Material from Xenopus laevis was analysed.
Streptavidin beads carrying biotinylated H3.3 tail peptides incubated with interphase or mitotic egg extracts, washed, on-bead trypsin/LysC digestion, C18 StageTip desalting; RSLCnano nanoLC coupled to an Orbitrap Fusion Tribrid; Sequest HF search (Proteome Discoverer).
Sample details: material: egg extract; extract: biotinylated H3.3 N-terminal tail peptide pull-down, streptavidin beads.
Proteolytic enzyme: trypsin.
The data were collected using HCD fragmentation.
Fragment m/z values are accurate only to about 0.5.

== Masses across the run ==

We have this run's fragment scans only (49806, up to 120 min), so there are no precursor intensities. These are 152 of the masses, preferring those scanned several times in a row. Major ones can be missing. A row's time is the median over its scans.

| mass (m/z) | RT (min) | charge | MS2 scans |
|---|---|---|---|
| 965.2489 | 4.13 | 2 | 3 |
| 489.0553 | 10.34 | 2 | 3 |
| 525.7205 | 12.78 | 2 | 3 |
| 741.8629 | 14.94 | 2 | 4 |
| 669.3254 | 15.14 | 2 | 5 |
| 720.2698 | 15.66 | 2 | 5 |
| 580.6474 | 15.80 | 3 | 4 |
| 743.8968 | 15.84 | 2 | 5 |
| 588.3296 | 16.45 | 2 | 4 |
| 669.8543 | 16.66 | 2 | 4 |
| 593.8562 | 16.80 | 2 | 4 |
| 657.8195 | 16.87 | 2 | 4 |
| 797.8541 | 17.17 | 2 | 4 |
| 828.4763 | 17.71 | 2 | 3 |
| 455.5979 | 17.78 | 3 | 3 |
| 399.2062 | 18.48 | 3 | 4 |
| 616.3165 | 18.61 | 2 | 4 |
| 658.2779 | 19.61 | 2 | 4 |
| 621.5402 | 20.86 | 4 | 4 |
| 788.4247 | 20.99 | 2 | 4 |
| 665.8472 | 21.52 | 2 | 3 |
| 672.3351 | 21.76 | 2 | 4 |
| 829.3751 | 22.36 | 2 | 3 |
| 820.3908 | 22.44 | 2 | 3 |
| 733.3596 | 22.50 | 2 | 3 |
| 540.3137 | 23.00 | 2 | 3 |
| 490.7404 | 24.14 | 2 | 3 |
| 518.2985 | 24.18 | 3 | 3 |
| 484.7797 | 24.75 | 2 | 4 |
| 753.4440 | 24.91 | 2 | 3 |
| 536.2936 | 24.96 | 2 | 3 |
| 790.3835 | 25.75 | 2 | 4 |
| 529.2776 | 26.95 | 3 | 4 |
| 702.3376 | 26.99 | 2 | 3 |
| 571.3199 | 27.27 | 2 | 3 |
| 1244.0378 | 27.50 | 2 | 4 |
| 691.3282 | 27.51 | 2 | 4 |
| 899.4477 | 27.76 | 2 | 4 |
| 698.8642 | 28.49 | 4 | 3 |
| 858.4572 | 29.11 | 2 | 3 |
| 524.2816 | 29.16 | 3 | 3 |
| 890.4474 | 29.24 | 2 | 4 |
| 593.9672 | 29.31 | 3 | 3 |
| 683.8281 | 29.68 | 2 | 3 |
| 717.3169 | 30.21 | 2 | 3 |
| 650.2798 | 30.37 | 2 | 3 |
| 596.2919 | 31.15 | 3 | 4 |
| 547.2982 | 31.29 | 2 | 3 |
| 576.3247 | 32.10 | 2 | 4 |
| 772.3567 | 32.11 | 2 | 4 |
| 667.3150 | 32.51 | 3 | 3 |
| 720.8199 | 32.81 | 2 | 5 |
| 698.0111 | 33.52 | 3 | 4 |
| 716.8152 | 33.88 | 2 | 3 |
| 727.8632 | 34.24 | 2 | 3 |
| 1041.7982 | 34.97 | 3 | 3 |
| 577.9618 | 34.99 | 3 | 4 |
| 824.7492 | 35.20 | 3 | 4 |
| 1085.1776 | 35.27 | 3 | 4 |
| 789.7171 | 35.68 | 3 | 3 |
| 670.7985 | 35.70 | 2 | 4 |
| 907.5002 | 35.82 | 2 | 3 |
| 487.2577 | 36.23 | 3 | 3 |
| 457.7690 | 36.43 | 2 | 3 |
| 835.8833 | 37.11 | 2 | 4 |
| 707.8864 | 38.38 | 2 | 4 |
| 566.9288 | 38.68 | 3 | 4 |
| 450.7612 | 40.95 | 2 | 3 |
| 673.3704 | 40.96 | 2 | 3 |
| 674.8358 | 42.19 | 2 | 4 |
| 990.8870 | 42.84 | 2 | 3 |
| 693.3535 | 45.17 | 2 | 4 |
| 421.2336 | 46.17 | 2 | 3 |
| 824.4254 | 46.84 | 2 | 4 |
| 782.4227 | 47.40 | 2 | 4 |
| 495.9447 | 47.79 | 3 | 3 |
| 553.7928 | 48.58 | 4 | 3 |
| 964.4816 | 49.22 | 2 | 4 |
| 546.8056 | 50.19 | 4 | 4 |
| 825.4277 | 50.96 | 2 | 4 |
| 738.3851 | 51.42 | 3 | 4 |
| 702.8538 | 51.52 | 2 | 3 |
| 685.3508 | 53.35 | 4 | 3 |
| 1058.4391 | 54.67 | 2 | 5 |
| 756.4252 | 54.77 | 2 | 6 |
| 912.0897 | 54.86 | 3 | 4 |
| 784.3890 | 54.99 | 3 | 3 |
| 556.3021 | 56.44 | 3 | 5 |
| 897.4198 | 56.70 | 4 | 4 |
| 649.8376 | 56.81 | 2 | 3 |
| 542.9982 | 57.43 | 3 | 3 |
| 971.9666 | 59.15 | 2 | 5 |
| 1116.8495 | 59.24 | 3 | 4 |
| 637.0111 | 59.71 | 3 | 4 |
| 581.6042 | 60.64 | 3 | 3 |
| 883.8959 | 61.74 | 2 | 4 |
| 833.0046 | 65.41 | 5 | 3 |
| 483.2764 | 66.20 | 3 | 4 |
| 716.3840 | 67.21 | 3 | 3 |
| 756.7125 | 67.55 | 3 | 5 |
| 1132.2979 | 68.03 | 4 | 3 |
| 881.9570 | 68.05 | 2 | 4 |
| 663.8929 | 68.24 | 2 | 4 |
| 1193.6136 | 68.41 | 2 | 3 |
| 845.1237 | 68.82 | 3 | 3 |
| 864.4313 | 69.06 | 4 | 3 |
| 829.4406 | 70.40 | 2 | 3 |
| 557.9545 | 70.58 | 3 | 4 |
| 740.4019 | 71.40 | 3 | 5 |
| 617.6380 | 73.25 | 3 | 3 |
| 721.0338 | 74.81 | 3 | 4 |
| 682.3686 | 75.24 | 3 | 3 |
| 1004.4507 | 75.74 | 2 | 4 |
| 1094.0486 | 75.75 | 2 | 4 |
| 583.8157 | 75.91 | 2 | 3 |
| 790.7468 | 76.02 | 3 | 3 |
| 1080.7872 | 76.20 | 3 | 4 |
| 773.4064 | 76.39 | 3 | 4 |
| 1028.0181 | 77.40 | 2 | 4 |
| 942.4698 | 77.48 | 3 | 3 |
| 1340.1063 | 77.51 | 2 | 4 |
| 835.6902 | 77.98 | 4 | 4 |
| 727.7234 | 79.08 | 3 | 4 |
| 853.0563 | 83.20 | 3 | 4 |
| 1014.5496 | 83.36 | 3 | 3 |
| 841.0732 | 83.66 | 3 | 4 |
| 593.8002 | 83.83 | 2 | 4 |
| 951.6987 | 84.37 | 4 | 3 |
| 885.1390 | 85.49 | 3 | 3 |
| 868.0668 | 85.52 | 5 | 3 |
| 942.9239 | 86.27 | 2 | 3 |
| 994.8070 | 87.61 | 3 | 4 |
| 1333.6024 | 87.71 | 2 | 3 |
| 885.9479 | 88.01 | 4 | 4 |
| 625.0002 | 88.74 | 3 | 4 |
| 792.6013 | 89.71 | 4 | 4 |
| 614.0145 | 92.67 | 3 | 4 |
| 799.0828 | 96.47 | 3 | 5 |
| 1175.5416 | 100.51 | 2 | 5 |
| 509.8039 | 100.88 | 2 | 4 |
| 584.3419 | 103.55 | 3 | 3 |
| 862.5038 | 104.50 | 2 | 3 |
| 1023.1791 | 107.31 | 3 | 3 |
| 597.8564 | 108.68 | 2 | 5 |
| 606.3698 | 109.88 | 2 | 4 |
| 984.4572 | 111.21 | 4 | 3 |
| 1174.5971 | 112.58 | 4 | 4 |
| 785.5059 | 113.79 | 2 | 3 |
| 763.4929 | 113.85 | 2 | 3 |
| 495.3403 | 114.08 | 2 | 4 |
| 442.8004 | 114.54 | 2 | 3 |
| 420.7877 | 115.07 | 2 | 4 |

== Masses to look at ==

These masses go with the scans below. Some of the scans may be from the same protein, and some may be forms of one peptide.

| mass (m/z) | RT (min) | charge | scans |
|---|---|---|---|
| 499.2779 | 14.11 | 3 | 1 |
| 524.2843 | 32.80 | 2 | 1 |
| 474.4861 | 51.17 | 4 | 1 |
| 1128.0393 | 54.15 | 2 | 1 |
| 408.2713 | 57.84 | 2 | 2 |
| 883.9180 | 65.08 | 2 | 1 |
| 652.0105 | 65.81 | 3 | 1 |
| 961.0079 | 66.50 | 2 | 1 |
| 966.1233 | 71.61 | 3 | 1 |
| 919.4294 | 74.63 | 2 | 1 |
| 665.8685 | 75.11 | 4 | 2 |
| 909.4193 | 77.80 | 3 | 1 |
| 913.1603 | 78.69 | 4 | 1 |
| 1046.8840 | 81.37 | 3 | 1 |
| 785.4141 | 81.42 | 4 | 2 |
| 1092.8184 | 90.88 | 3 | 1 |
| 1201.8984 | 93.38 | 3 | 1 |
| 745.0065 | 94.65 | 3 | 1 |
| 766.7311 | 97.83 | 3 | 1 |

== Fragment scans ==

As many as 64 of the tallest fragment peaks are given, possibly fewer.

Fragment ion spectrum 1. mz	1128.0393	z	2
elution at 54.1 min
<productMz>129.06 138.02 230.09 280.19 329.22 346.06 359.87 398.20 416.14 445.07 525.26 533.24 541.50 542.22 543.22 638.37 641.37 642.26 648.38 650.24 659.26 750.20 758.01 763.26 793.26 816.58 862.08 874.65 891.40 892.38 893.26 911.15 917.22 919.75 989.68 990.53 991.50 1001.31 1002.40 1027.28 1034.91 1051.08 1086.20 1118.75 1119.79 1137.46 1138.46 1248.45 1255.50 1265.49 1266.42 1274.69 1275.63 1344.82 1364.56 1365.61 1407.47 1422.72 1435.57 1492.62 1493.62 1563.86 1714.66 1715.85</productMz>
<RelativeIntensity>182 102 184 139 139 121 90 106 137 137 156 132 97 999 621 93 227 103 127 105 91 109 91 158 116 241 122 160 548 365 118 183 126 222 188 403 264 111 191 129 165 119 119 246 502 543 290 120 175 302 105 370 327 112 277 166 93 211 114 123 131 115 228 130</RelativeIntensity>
Best match: STTKDDDAFHFVSYVPVNGR
Assignment confidence: 80%
Alternatives: SSTKEDDAFHFVSYVPVNGR 15%
More than one peptide fits the precursor and some of the fragments.
Source protein: Ubiquitin carboxyl-terminal hydrolase (uchl5.L, Q0D260), if the peptide is right
Fragment annotation for the first candidate: 346.06 [y3], 445.07 [y4], 525.26 [y5-NH3], 533.24 [b5], 542.22 [y5], 641.37 [y6], 642.26 [y6 isotope], 648.38 [b6], 763.26 [b7], 862.08 [y15++], 891.40 [y8], 892.38 [y8 isotope], 990.53 [y9], 991.50 [y9 isotope], 1119.79 [prec-NH3++], 1137.46 [y10], 1138.46 [y10 isotope], 1248.45 [b11-NH3], 1265.49 [b11], 1266.42 [b11 isotope], 1274.69 [y11], 1275.63 [y11 isotope], 1364.56 [b12], 1365.61 [b12 isotope], 1492.62 [y13], 1493.62 [y13 isotope]

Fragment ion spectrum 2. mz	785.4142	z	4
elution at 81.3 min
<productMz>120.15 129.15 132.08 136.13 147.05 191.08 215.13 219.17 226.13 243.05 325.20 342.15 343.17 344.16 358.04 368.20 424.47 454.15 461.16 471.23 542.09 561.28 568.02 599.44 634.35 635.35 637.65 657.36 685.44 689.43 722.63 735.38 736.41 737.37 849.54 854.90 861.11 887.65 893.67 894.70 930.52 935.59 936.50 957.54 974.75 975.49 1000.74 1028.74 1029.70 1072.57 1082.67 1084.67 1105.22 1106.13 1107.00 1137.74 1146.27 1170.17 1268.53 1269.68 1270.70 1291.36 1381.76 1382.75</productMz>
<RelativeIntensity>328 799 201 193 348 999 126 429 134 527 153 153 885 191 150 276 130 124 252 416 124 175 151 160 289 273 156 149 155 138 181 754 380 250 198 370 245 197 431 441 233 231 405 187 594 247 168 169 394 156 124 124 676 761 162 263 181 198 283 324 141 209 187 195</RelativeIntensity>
Best match: AFNQVEIKPEMIGHYLGEFSITYKPVK
Assignment confidence: 99%
Source protein: Small ribosomal subunit protein uS19 (rps15, P20342)
Fragment annotation: 120.15 [immonium F], 136.13 [immonium Y], 147.05 [y1], 191.08 [a2], 219.17 [b2], 325.20 [y3-H2O], 343.17 [y3], 368.20 [y6++], 454.15 [y4-NH3], 461.16 [b4], 471.23 [y4], 561.28 [y14+++], 634.35 [y5], 735.38 [y6], 736.41 [y6 isotope], 893.67 [y23+++], 930.52 [b8], 935.59 [y8], 1082.67 [y9], 1105.22 [y19++], 1146.27 [b20++], 1268.53 [y11], 1381.76 [y12], 1382.75 [b12-H2O]

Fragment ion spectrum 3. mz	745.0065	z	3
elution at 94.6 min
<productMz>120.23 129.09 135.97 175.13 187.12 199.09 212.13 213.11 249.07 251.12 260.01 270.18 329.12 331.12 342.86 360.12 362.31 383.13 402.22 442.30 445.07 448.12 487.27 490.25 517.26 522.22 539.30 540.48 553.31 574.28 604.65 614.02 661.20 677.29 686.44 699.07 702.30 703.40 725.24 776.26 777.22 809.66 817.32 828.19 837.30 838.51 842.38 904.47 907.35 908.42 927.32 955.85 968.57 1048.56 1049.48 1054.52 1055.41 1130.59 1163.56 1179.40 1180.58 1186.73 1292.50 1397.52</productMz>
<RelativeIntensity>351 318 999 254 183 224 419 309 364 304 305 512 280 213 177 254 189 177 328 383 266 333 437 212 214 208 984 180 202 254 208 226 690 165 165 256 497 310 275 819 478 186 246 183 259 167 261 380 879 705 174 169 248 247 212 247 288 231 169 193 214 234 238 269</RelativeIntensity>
Best match: IYFGQDIPNMFMDSSSAGPR
Assignment confidence: 99%
Source protein: Erlin-2-B (erlin2-b, Q6DKC0)
Fragment annotation: 135.97 [immonium Y], 175.13 [y1], 249.07 [a2], 329.12 [y3], 331.12 [y7++], 383.13 [y4-NH3], 487.27 [y5], 574.28 [y6], 661.20 [y7], 699.07 [y13++], 776.26 [y8], 777.22 [y8 isotope], 837.30 [b7], 907.35 [y9], 1048.56 [b9], 1054.52 [y10], 1179.40 [b10]

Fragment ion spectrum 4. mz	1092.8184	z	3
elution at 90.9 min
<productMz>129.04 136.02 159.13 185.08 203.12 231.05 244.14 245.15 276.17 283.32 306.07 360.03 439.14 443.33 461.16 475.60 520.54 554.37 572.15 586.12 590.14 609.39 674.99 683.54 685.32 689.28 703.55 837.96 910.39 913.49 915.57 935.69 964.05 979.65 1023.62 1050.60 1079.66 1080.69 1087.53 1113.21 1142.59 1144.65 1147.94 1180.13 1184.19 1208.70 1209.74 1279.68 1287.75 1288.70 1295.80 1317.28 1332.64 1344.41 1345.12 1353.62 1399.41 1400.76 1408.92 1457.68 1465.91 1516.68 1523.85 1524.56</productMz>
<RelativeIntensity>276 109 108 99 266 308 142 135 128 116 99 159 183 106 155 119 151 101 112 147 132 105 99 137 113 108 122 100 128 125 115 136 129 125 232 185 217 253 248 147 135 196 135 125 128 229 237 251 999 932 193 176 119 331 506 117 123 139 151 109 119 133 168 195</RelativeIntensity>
Best match: TEDDELGTEELSEEELRQITEEDFYEK
Assignment confidence: 99%
Source protein: DNA replication licensing factor mcm7-B (mcm7-b, Q7ZXB1)
Fragment annotation: 129.04 [y1-H2O], 136.02 [immonium Y], 203.12 [a2], 231.05 [b2], 276.17 [y2], 439.14 [y3], 461.16 [b4], 572.15 [b5-H2O], 586.12 [y4], 590.14 [b5], 685.32 [b6-H2O], 910.39 [b16++], 979.65 [y15++ or b17-H2O++], 1079.66 [y17++], 1208.70 [y19++], 1279.68 [b22-H2O++], 1287.75 [y21++], 1344.41 [y22++], 1408.92 [y23++], 1457.68 [y11], 1523.85 [y25++]

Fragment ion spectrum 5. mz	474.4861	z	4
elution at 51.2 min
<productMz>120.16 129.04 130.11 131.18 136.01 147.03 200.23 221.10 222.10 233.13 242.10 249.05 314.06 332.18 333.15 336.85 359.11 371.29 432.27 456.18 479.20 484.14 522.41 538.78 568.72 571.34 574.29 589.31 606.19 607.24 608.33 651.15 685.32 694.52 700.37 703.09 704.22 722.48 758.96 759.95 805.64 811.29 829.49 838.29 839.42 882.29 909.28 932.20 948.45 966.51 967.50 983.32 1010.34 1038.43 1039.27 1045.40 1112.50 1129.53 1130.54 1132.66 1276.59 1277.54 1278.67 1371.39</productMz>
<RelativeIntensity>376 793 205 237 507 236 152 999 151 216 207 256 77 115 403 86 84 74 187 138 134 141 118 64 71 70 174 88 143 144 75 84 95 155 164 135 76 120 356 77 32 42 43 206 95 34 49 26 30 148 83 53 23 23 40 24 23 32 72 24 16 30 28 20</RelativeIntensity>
Best match: TFLQEFYKDDEFGKK
Assignment confidence: 98%
Source protein: DNA replication licensing factor mcm7-B (mcm7-b, Q7ZXB1)
Fragment annotation: 120.16 [immonium F], 129.04 [y1-H2O], 136.01 [immonium Y], 147.03 [y1], 221.10 [a2], 249.05 [b2], 314.06 [y3-H2O], 332.18 [y3], 456.18 [b7-H2O++], 479.20 [y4], 484.14 [y8++], 694.52 [y11-H2O++], 703.09 [y11++], 838.29 [y7], 839.42 [y7 isotope], 948.45 [y8-H2O], 966.51 [y8], 967.50 [y8 isotope], 1112.50 [y9-NH3], 1129.53 [y9], 1276.59 [y10]

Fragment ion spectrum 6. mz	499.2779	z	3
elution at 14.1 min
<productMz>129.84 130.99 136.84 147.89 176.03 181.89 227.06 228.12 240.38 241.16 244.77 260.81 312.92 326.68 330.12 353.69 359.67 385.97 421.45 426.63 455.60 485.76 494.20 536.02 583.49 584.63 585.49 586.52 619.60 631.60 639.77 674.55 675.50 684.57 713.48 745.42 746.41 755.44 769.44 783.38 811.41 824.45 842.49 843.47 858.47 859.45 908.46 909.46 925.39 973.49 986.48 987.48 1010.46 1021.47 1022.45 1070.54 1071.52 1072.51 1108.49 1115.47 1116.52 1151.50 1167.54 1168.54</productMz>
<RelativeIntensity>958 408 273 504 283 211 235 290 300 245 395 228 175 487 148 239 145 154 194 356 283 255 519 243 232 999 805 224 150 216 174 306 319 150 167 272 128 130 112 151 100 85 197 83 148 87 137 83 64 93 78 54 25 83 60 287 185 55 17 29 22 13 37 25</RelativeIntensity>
Best match: KEAPPMEKPEVIK
Assignment confidence: 99%
Source protein: Small ribosomal subunit protein uS19 (rps15, P20342)
Fragment annotation: 129.84 [b2++], 240.38 [b2-H2O], 244.77 [y4++], 536.02 [y9++], 584.63 [y10++], 675.50 [b12++], 684.57 [y12++], 713.48 [y6], 783.38 [b7], 842.49 [y7], 843.47 [y7 isotope], 973.49 [y8], 1070.54 [y9], 1071.52 [y9 isotope], 1167.54 [y10], 1168.54 [y10 isotope]

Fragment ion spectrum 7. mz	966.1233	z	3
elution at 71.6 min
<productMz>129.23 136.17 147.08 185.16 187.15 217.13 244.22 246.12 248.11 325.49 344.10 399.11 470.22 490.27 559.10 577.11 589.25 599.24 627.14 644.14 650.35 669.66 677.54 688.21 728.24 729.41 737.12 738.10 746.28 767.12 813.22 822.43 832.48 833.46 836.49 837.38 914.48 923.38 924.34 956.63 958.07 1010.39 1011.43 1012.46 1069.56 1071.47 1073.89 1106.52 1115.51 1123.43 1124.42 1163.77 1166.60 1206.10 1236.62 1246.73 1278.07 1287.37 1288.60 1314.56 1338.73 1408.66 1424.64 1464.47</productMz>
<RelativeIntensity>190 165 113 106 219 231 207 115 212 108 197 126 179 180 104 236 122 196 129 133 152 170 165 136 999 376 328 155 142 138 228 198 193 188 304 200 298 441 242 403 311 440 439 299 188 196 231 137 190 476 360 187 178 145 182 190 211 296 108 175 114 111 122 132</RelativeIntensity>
Best match: RIAEEEPMDTDQGSTLLSSMQSEITK
Assignment confidence: 99%
Source protein: a variant or close relative of Ubiquitin carboxyl-terminal hydrolase (uchl5.L, Q0D260)
Fragment annotation: 147.08 [y1], 248.11 [y2], 470.22 [b4], 490.27 [y4], 577.11 [y5], 599.24 [b5], 644.14 [b11++], 688.21 [y6-NH3], 728.24 [b6], 729.41 [b6 isotope], 737.12 [b13++], 836.49 [y7], 837.38 [y7 isotope], 923.38 [y8], 924.34 [y8 isotope], 956.63 [b8], 1010.39 [y9], 1071.47 [b9], 1106.52 [y10-NH3], 1123.43 [y10], 1124.42 [y10 isotope], 1236.62 [y11], 1287.37 [b11], 1314.56 [y24++], 1424.64 [y13]

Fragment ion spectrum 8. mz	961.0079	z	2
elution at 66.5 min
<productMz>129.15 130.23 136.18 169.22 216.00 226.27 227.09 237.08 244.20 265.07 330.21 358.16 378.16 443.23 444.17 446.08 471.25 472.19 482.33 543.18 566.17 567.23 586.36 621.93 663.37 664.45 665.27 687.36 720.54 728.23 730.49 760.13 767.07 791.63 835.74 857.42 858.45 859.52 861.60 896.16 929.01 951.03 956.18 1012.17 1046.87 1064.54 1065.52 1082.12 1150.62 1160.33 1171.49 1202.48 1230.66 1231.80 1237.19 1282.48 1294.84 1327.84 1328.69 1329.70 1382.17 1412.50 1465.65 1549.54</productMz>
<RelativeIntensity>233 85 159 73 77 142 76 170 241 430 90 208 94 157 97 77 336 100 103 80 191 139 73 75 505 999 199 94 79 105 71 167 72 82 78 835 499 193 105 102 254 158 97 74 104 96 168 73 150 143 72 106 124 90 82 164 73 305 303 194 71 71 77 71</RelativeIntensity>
Best match: TYITDPPYIPPPPPQPK
Assignment confidence: 99%
Source protein: LIM domain containing preferred translocation partner in lipoma L homeolog isoform X1 (lpp.L, A0A1L8GA84)
Fragment annotation: 129.15 [y1-H2O], 136.18 [immonium Y], 237.08 [a2], 244.20 [y2], 265.07 [b2], 378.16 [b3], 566.17 [y5 or a5], 663.37 [y6], 664.45 [y12++], 857.42 [y8], 858.45 [y8 isotope], 1064.54 [b9], 1230.66 [y11], 1231.80 [y11 isotope], 1327.84 [y12], 1328.69 [y12 isotope], 1549.54 [b14]

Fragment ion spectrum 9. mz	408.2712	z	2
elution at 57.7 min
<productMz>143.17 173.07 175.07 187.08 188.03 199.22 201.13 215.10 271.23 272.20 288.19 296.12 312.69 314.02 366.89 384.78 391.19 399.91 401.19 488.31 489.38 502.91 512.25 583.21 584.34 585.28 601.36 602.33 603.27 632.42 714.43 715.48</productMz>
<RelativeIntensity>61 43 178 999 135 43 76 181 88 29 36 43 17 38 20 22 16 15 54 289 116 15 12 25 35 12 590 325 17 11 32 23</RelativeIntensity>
Best match: TLLSILR
Assignment confidence: 95%
Source protein: DNA replication licensing factor mcm7-B (mcm7-b, Q7ZXB1)
Fragment annotation: 175.07 [y1], 187.08 [a2], 215.10 [b2], 271.23 [y2-NH3], 288.19 [y2], 401.19 [y3], 488.31 [y4], 489.38 [y4 isotope], 584.34 [y5-NH3], 585.28 [y5-NH3 isotope], 601.36 [y5], 714.43 [y6]

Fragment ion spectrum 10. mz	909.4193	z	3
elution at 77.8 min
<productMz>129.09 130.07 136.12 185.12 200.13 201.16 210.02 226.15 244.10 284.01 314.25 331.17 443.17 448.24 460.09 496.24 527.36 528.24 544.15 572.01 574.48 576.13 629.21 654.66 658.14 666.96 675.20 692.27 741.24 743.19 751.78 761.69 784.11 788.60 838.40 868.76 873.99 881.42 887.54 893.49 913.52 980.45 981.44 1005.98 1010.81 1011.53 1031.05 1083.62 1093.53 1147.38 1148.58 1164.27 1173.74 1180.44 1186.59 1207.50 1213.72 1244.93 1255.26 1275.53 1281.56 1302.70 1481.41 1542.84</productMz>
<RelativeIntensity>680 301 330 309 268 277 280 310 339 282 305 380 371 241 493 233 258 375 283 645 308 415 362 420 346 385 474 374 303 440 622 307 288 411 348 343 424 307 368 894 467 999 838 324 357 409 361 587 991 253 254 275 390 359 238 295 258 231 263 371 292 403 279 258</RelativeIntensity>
Best match: IAEEEPM[Oxidation]DTDQGSTLLSSMQSEIAK
Assignment confidence: 99%
Source protein: Ubiquitin carboxyl-terminal hydrolase (uchl5.L, Q0D260)
Fragment annotation: 129.09 [y1-H2O], 185.12 [b2], 200.13 [y2-H2O], 201.16 [y2-NH3], 314.25 [b3], 331.17 [y3], 443.17 [b4], 460.09 [y4], 544.15 [a5], 654.66 [y12++], 666.96 [b12++], 675.20 [y6], 751.78 [b14-H2O++], 873.99 [b16++], 893.49 [y8], 980.45 [y9], 1093.53 [y10], 1147.38 [b10], 1207.50 [y22++], 1255.26 [b23++], 1275.53 [b11], 1281.56 [b24-H2O++]

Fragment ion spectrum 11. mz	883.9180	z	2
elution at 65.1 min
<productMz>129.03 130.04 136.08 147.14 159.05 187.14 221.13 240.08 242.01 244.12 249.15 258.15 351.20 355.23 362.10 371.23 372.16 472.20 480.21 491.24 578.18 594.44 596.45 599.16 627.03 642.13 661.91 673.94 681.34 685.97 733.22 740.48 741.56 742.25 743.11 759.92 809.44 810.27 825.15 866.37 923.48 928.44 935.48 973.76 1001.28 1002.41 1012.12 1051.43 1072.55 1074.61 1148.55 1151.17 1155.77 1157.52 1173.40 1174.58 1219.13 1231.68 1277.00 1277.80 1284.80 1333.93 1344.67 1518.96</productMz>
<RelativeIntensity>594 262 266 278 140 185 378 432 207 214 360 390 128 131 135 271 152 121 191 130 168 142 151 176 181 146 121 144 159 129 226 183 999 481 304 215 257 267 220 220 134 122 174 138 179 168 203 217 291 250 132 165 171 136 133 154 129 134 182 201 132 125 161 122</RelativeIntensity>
Compared with scan 5, this peptide measures about 128.09 Da lighter. Shared peaks include that scan's b2 and y1. Shifted by that mass: scan 5's y4 to 351.20 (y3 here), y9 to 1001.28 (y8 here), y10 to 1148.55 (y9 here).
Best match: TFLQEFYKDDEFGK
Assignment confidence: 99%
Source protein: DNA replication licensing factor mcm7-B (mcm7-b, Q7ZXB1)
Fragment annotation: 129.03 [y1-H2O], 136.08 [immonium Y], 147.14 [y1], 187.14 [y2-NH3], 221.13 [a2], 249.15 [b2], 351.20 [y3], 362.10 [b3], 472.20 [b4-H2O], 480.21 [y4], 759.92 [y12++], 1001.28 [y8], 1148.55 [y9], 1277.80 [y10], 1518.96 [y12]

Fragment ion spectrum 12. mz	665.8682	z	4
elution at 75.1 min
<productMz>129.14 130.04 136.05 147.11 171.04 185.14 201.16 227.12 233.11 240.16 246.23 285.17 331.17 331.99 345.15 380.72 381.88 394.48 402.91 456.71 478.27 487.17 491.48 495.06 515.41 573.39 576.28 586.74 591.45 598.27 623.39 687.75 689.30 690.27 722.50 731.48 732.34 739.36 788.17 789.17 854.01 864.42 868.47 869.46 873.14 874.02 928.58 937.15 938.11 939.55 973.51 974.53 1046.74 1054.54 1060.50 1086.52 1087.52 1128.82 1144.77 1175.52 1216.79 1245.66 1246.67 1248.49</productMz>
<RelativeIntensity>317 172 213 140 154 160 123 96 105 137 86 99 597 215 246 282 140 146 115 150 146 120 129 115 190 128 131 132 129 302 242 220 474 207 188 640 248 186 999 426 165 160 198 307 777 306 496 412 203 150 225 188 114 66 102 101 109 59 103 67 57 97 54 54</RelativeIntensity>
Best match: TGFRQVVQGLLSETYLESHRLVK
Assignment confidence: 99%
Source protein: DNA replication licensing factor mcm7-B (mcm7-b, Q7ZXB1)
Fragment annotation: 129.14 [y1-H2O], 136.05 [immonium Y], 147.11 [y1], 246.23 [y2], 345.15 [b6++], 487.17 [b9++], 491.48 [y8++], 515.41 [y4], 591.45 [b11-H2O++], 623.39 [y10++], 687.75 [y11++], 689.30 [b6], 690.27 [b6 isotope], 722.50 [y12-H2O++ or y6-NH3], 731.48 [y12++], 739.36 [y6], 788.17 [y13++], 854.01 [y22+++], 868.47 [y7], 873.14 [y15++], 937.15 [y16++], 973.51 [b9], 1086.52 [b10], 1245.66 [y10], 1246.67 [y10 isotope], 1248.49 [b22-H2O++]

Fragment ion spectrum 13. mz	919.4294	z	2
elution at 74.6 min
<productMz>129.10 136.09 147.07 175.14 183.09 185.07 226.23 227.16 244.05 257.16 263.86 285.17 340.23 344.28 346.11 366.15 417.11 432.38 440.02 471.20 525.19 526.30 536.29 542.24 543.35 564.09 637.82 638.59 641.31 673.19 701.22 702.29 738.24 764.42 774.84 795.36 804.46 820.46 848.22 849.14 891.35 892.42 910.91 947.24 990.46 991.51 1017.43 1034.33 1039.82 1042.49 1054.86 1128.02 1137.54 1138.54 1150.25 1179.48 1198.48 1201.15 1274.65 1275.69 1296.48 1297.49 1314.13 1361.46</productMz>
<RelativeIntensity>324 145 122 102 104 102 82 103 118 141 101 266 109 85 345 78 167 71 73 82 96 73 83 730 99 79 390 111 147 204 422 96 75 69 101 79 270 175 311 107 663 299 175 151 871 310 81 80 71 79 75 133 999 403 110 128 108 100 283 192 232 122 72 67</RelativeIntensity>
Best match: DDDAFHFVSYVPVNGR
Assignment confidence: 99%
Source protein: Ubiquitin carboxyl-terminal hydrolase (uchl5.L, Q0D260)
Fragment annotation: 136.09 [immonium Y], 175.14 [y1], 346.11 [y3], 417.11 [b4], 525.19 [y5-NH3], 542.24 [y5], 543.35 [y5 isotope], 564.09 [b5], 637.82 [y11++], 641.31 [y6], 673.19 [a6], 701.22 [b6], 702.29 [b6 isotope], 804.46 [y7 or y14++], 848.22 [b7], 849.14 [b7 isotope], 891.35 [y8], 892.42 [y8 isotope], 947.24 [b8], 990.46 [y9], 991.51 [y9 isotope], 1034.33 [b9], 1137.54 [y10], 1138.54 [y10 isotope], 1179.48 [b10-H2O], 1274.65 [y11], 1275.69 [y11 isotope], 1296.48 [b11], 1297.49 [b11 isotope]

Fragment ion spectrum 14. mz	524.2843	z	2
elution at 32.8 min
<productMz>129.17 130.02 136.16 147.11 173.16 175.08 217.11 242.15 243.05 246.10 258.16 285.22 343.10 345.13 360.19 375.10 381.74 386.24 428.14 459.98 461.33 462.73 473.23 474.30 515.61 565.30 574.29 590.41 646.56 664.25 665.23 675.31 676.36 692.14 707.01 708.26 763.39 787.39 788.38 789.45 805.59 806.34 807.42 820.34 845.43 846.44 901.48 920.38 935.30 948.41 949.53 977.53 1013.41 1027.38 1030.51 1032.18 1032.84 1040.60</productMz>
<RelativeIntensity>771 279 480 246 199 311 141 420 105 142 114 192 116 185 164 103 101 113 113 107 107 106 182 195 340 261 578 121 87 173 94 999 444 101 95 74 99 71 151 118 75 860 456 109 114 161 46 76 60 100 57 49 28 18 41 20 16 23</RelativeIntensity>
Best match: AGIMTTLNAR
Assignment confidence: 99%
Source protein: DNA replication licensing factor mcm7-B (mcm7-b, Q7ZXB1) (or a close relative)
Fragment annotation: 129.17 [b2], 175.08 [y1], 242.15 [b3], 246.10 [y2], 343.10 [y3-NH3], 345.13 [a4], 360.19 [y3], 473.23 [y4], 474.30 [b5], 515.61 [prec-H2O++], 574.29 [y5], 675.31 [y6], 676.36 [y6 isotope], 788.38 [y7-H2O], 806.34 [y7], 807.42 [y7 isotope], 845.43 [a9], 901.48 [y8-H2O]

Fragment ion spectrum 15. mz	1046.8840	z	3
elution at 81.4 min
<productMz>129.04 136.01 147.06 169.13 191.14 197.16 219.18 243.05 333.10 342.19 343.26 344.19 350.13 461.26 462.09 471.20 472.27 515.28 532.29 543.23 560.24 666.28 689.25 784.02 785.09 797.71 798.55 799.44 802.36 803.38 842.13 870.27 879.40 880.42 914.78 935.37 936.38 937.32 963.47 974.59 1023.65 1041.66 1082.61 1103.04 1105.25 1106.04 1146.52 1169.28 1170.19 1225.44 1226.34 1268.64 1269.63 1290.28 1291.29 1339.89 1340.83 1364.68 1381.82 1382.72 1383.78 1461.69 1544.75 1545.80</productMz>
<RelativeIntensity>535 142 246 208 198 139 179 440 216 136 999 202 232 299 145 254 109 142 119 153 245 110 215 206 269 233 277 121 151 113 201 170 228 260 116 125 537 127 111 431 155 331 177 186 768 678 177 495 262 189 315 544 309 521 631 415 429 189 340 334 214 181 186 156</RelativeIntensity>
The same neutral mass as scan 2, in a different charge state and at about the same time. The peaks in common include scan 2's b20++, y1, y3, y4, y9, y11, y12 and y19++.
Best match: AFNQVEIKPEMIGHYLGEFSITYKPVK
Assignment confidence: 99%
Source protein: Small ribosomal subunit protein uS19 (rps15, P20342)
Fragment annotation: 129.04 [y1-H2O], 136.01 [immonium Y], 147.06 [y1], 191.14 [a2], 219.18 [b2], 333.10 [b3], 343.26 [y3], 461.26 [b4], 471.20 [y4], 472.27 [y4 isotope], 532.29 [a5 or b14+++], 543.23 [b5-NH3], 560.24 [b5], 689.25 [b6], 797.71 [b14++], 802.36 [b7], 879.40 [b15++], 936.38 [y24+++ or b16++], 974.59 [y25+++], 1082.61 [y9], 1103.04 [b19++], 1105.25 [y19++], 1146.52 [b20++], 1169.28 [y20++], 1268.64 [y11], 1269.63 [y11 isotope], 1290.28 [y22++], 1339.89 [y23++], 1364.68 [y12-NH3], 1381.82 [y12], 1382.72 [y12 isotope], 1544.75 [y13], 1545.80 [y13 isotope]

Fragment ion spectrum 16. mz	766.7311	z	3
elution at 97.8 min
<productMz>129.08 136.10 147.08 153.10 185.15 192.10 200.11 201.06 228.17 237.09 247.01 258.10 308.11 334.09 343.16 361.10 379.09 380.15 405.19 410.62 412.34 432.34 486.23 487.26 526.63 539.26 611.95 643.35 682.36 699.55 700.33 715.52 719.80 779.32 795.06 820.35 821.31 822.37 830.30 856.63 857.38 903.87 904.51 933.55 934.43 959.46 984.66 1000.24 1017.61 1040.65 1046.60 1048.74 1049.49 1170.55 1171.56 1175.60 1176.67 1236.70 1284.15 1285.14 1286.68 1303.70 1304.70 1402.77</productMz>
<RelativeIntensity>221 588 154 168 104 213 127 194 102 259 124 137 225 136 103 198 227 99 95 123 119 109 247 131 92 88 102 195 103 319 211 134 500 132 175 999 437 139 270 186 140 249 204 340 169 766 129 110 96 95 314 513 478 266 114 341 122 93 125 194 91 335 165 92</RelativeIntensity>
Best match: YTNLFADAVQELLPQYKER
Assignment confidence: 99%
Source protein: DNA replication licensing factor mcm7-B (mcm7-b, Q7ZXB1) (or a close relative)
Fragment annotation: 136.10 [immonium Y], 237.09 [a2], 361.10 [b3-H2O], 379.09 [b3], 432.34 [y3], 643.35 [y10-H2O++], 682.36 [a6], 795.06 [y13++], 820.35 [y6], 821.31 [y6 isotope], 830.30 [y14++], 903.87 [y15++], 933.55 [y7], 934.43 [y7 isotope], 1017.61 [y17++], 1046.60 [y8], 1175.60 [y9], 1176.67 [y9 isotope], 1286.68 [y10-NH3], 1303.70 [y10], 1304.70 [y10 isotope], 1402.77 [y11]

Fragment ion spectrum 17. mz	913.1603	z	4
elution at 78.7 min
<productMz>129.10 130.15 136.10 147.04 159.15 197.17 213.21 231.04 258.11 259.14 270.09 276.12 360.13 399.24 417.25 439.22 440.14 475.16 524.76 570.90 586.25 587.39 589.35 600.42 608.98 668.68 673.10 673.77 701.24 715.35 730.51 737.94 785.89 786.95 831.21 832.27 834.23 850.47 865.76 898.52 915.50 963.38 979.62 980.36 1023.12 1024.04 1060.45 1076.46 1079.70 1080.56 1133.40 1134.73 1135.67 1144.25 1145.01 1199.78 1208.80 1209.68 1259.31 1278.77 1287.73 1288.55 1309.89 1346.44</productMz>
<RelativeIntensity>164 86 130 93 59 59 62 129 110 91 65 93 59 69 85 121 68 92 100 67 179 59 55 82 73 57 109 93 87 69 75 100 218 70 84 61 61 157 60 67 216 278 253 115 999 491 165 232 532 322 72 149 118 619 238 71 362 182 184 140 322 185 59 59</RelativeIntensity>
Compared with scan 4, the neutral mass is about 373.18 Da heavier. Shared peaks include scan 4's y2, y3, y4, y17++, y19++ and y21++. Moved by the same mass: that scan's b5 to 963.38 (b8 here).
Best match: MNKTEDDELGTEELSEEELRQITEEDFYEK
Assignment confidence: 99%
Source protein: DNA replication licensing factor mcm7-B (mcm7-b, Q7ZXB1)
Fragment annotation: 129.10 [y1-H2O], 136.10 [immonium Y], 147.04 [y1], 258.11 [y2-H2O], 276.12 [y2], 360.13 [b6++], 439.22 [y3], 475.16 [b4], 586.25 [y4], 701.24 [y5], 785.89 [y12++], 850.47 [y13++], 963.38 [b8], 979.62 [y15++], 1023.12 [y16++], 1060.45 [y8], 1076.46 [b9], 1079.70 [y17++], 1133.40 [b10], 1144.25 [y18++], 1199.78 [y19-H2O++], 1208.80 [y19++], 1259.31 [y20++], 1278.77 [y21-H2O++], 1287.73 [y21++]

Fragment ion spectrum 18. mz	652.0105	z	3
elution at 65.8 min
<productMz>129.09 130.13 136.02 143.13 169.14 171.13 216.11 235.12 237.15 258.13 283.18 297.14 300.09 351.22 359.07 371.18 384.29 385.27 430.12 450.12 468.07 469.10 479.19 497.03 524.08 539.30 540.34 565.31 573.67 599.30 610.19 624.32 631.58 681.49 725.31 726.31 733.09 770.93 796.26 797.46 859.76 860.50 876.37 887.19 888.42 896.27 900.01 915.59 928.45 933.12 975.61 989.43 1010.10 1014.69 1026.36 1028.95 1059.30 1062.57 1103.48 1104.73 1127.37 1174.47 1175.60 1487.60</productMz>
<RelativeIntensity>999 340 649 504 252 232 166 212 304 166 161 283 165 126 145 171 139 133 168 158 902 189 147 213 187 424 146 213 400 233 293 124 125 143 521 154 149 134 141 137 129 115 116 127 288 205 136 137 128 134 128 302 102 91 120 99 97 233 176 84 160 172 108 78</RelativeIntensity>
Best match: GLPAQSLLANTYWAPHSK
Assignment confidence: 99%
Source protein: RNA helicase aquarius (aqr.L, A0A1L8FAT2)
Fragment annotation: 129.09 [y1-H2O], 136.02 [immonium Y], 143.13 [a2], 171.13 [b2], 216.11 [y2-H2O], 371.18 [y3], 430.12 [y11+++], 450.12 [b5-NH3 or y4-H2O], 468.07 [y4], 469.10 [y4 isotope], 539.30 [y5], 540.34 [y5 isotope], 725.31 [y6], 726.31 [y6 isotope], 888.42 [y7], 989.43 [y8], 1103.48 [y9], 1174.47 [y10], 1175.60 [y10 isotope], 1487.60 [y13]

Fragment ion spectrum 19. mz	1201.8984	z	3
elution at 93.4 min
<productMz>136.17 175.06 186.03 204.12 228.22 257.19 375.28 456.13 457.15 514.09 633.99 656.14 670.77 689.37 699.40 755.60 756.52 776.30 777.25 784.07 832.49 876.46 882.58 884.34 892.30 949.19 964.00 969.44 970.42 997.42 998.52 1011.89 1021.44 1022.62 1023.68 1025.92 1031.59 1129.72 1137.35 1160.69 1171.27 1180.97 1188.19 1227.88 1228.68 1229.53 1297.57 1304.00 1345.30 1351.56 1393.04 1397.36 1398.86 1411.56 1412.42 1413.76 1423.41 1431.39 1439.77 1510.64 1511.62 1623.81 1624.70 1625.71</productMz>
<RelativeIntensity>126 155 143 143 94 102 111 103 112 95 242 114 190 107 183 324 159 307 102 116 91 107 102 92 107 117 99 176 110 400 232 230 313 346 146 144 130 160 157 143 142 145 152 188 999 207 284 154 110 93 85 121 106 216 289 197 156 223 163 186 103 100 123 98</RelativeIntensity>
Best match: GGAVAADGRIEPGDMLLQVNDINFENMSNDDAVR
Assignment confidence: 90%
Source protein: Segment polarity protein dishevelled homolog DVL-2 isoform X1 (dvl2.L, A0A8J1MGW3)
Fragment annotation: 175.06 [y1], 186.03 [b3], 257.19 [y2-NH3 or a4], 633.99 [b14++], 689.37 [y6], 699.40 [b15++], 755.60 [b16++], 776.30 [y7], 777.25 [y7 isotope], 876.46 [b18++], 969.44 [a11], 997.42 [b11], 998.52 [b11 isotope], 1021.44 [y9], 1031.59 [b21-H2O++], 1160.69 [y20-H2O++], 1227.88 [b24++], 1297.57 [y11], 1304.00 [y23++], 1411.56 [y12], 1510.64 [b16], 1511.62 [b16 isotope], 1623.81 [b17], 1624.70 [y29++]

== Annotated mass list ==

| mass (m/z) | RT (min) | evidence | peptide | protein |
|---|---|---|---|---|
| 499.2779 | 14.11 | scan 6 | KEAPPMEKPEVIK | rps15 |
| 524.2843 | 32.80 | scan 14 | AGIMTTLNAR | mcm7-b (or a close relative) |
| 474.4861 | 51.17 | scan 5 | TFLQEFYKDDEFGKK | mcm7-b |
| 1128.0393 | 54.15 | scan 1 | STTKDDDAFHFVSYVPVNGR (uncertain) | uchl5.L, if the peptide is right |
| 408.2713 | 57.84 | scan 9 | TLLSILR | mcm7-b |
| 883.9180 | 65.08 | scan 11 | TFLQEFYKDDEFGK | mcm7-b |
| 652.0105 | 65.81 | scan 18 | GLPAQSLLANTYWAPHSK | aqr.L |
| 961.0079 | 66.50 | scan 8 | TYITDPPYIPPPPPQPK | lpp.L |
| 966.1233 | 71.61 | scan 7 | RIAEEEPMDTDQGSTLLSSMQSEITK | a variant or close relative of uchl5.L |
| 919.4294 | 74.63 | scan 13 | DDDAFHFVSYVPVNGR | uchl5.L |
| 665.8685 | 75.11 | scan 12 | TGFRQVVQGLLSETYLESHRLVK | mcm7-b |
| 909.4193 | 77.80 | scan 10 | IAEEEPM[Oxidation]DTDQGSTLLSSMQSEIAK | uchl5.L |
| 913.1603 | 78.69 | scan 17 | MNKTEDDELGTEELSEEELRQITEEDFYEK | mcm7-b |
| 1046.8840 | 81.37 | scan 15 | AFNQVEIKPEMIGHYLGEFSITYKPVK | rps15 |
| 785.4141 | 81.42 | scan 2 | AFNQVEIKPEMIGHYLGEFSITYKPVK | rps15 |
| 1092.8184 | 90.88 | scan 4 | TEDDELGTEELSEEELRQITEEDFYEK | mcm7-b |
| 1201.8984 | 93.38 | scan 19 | GGAVAADGRIEPGDMLLQVNDINFENMSNDDAVR | dvl2.L |
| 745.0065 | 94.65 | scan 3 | IYFGQDIPNMFMDSSSAGPR | erlin2-b |
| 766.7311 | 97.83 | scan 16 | YTNLFADAVQELLPQYKER | mcm7-b (or a close relative) |

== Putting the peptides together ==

- Scans 2, 6 and 15: 2 peptides of Small ribosomal subunit protein uS19 (rps15, P20342). These scans cover residues 65-77 and 101-127 of its 145 residues.
- Scans 4, 5, 9, 11, 12, 14, 16 and 17: 8 peptides of DNA replication licensing factor mcm7-B (mcm7-b, Q7ZXB1). These scans cover residues 14-28, 72-90, 282-334, 471-480 and 604-610 of its 720 residues. 2 of the peptides could also come from a close relative.
- Scans 7, 10 and 13: 3 peptides of Ubiquitin carboxyl-terminal hydrolase (uchl5.L, Q0D260) or of its close relatives. Scan 1 may belong here too.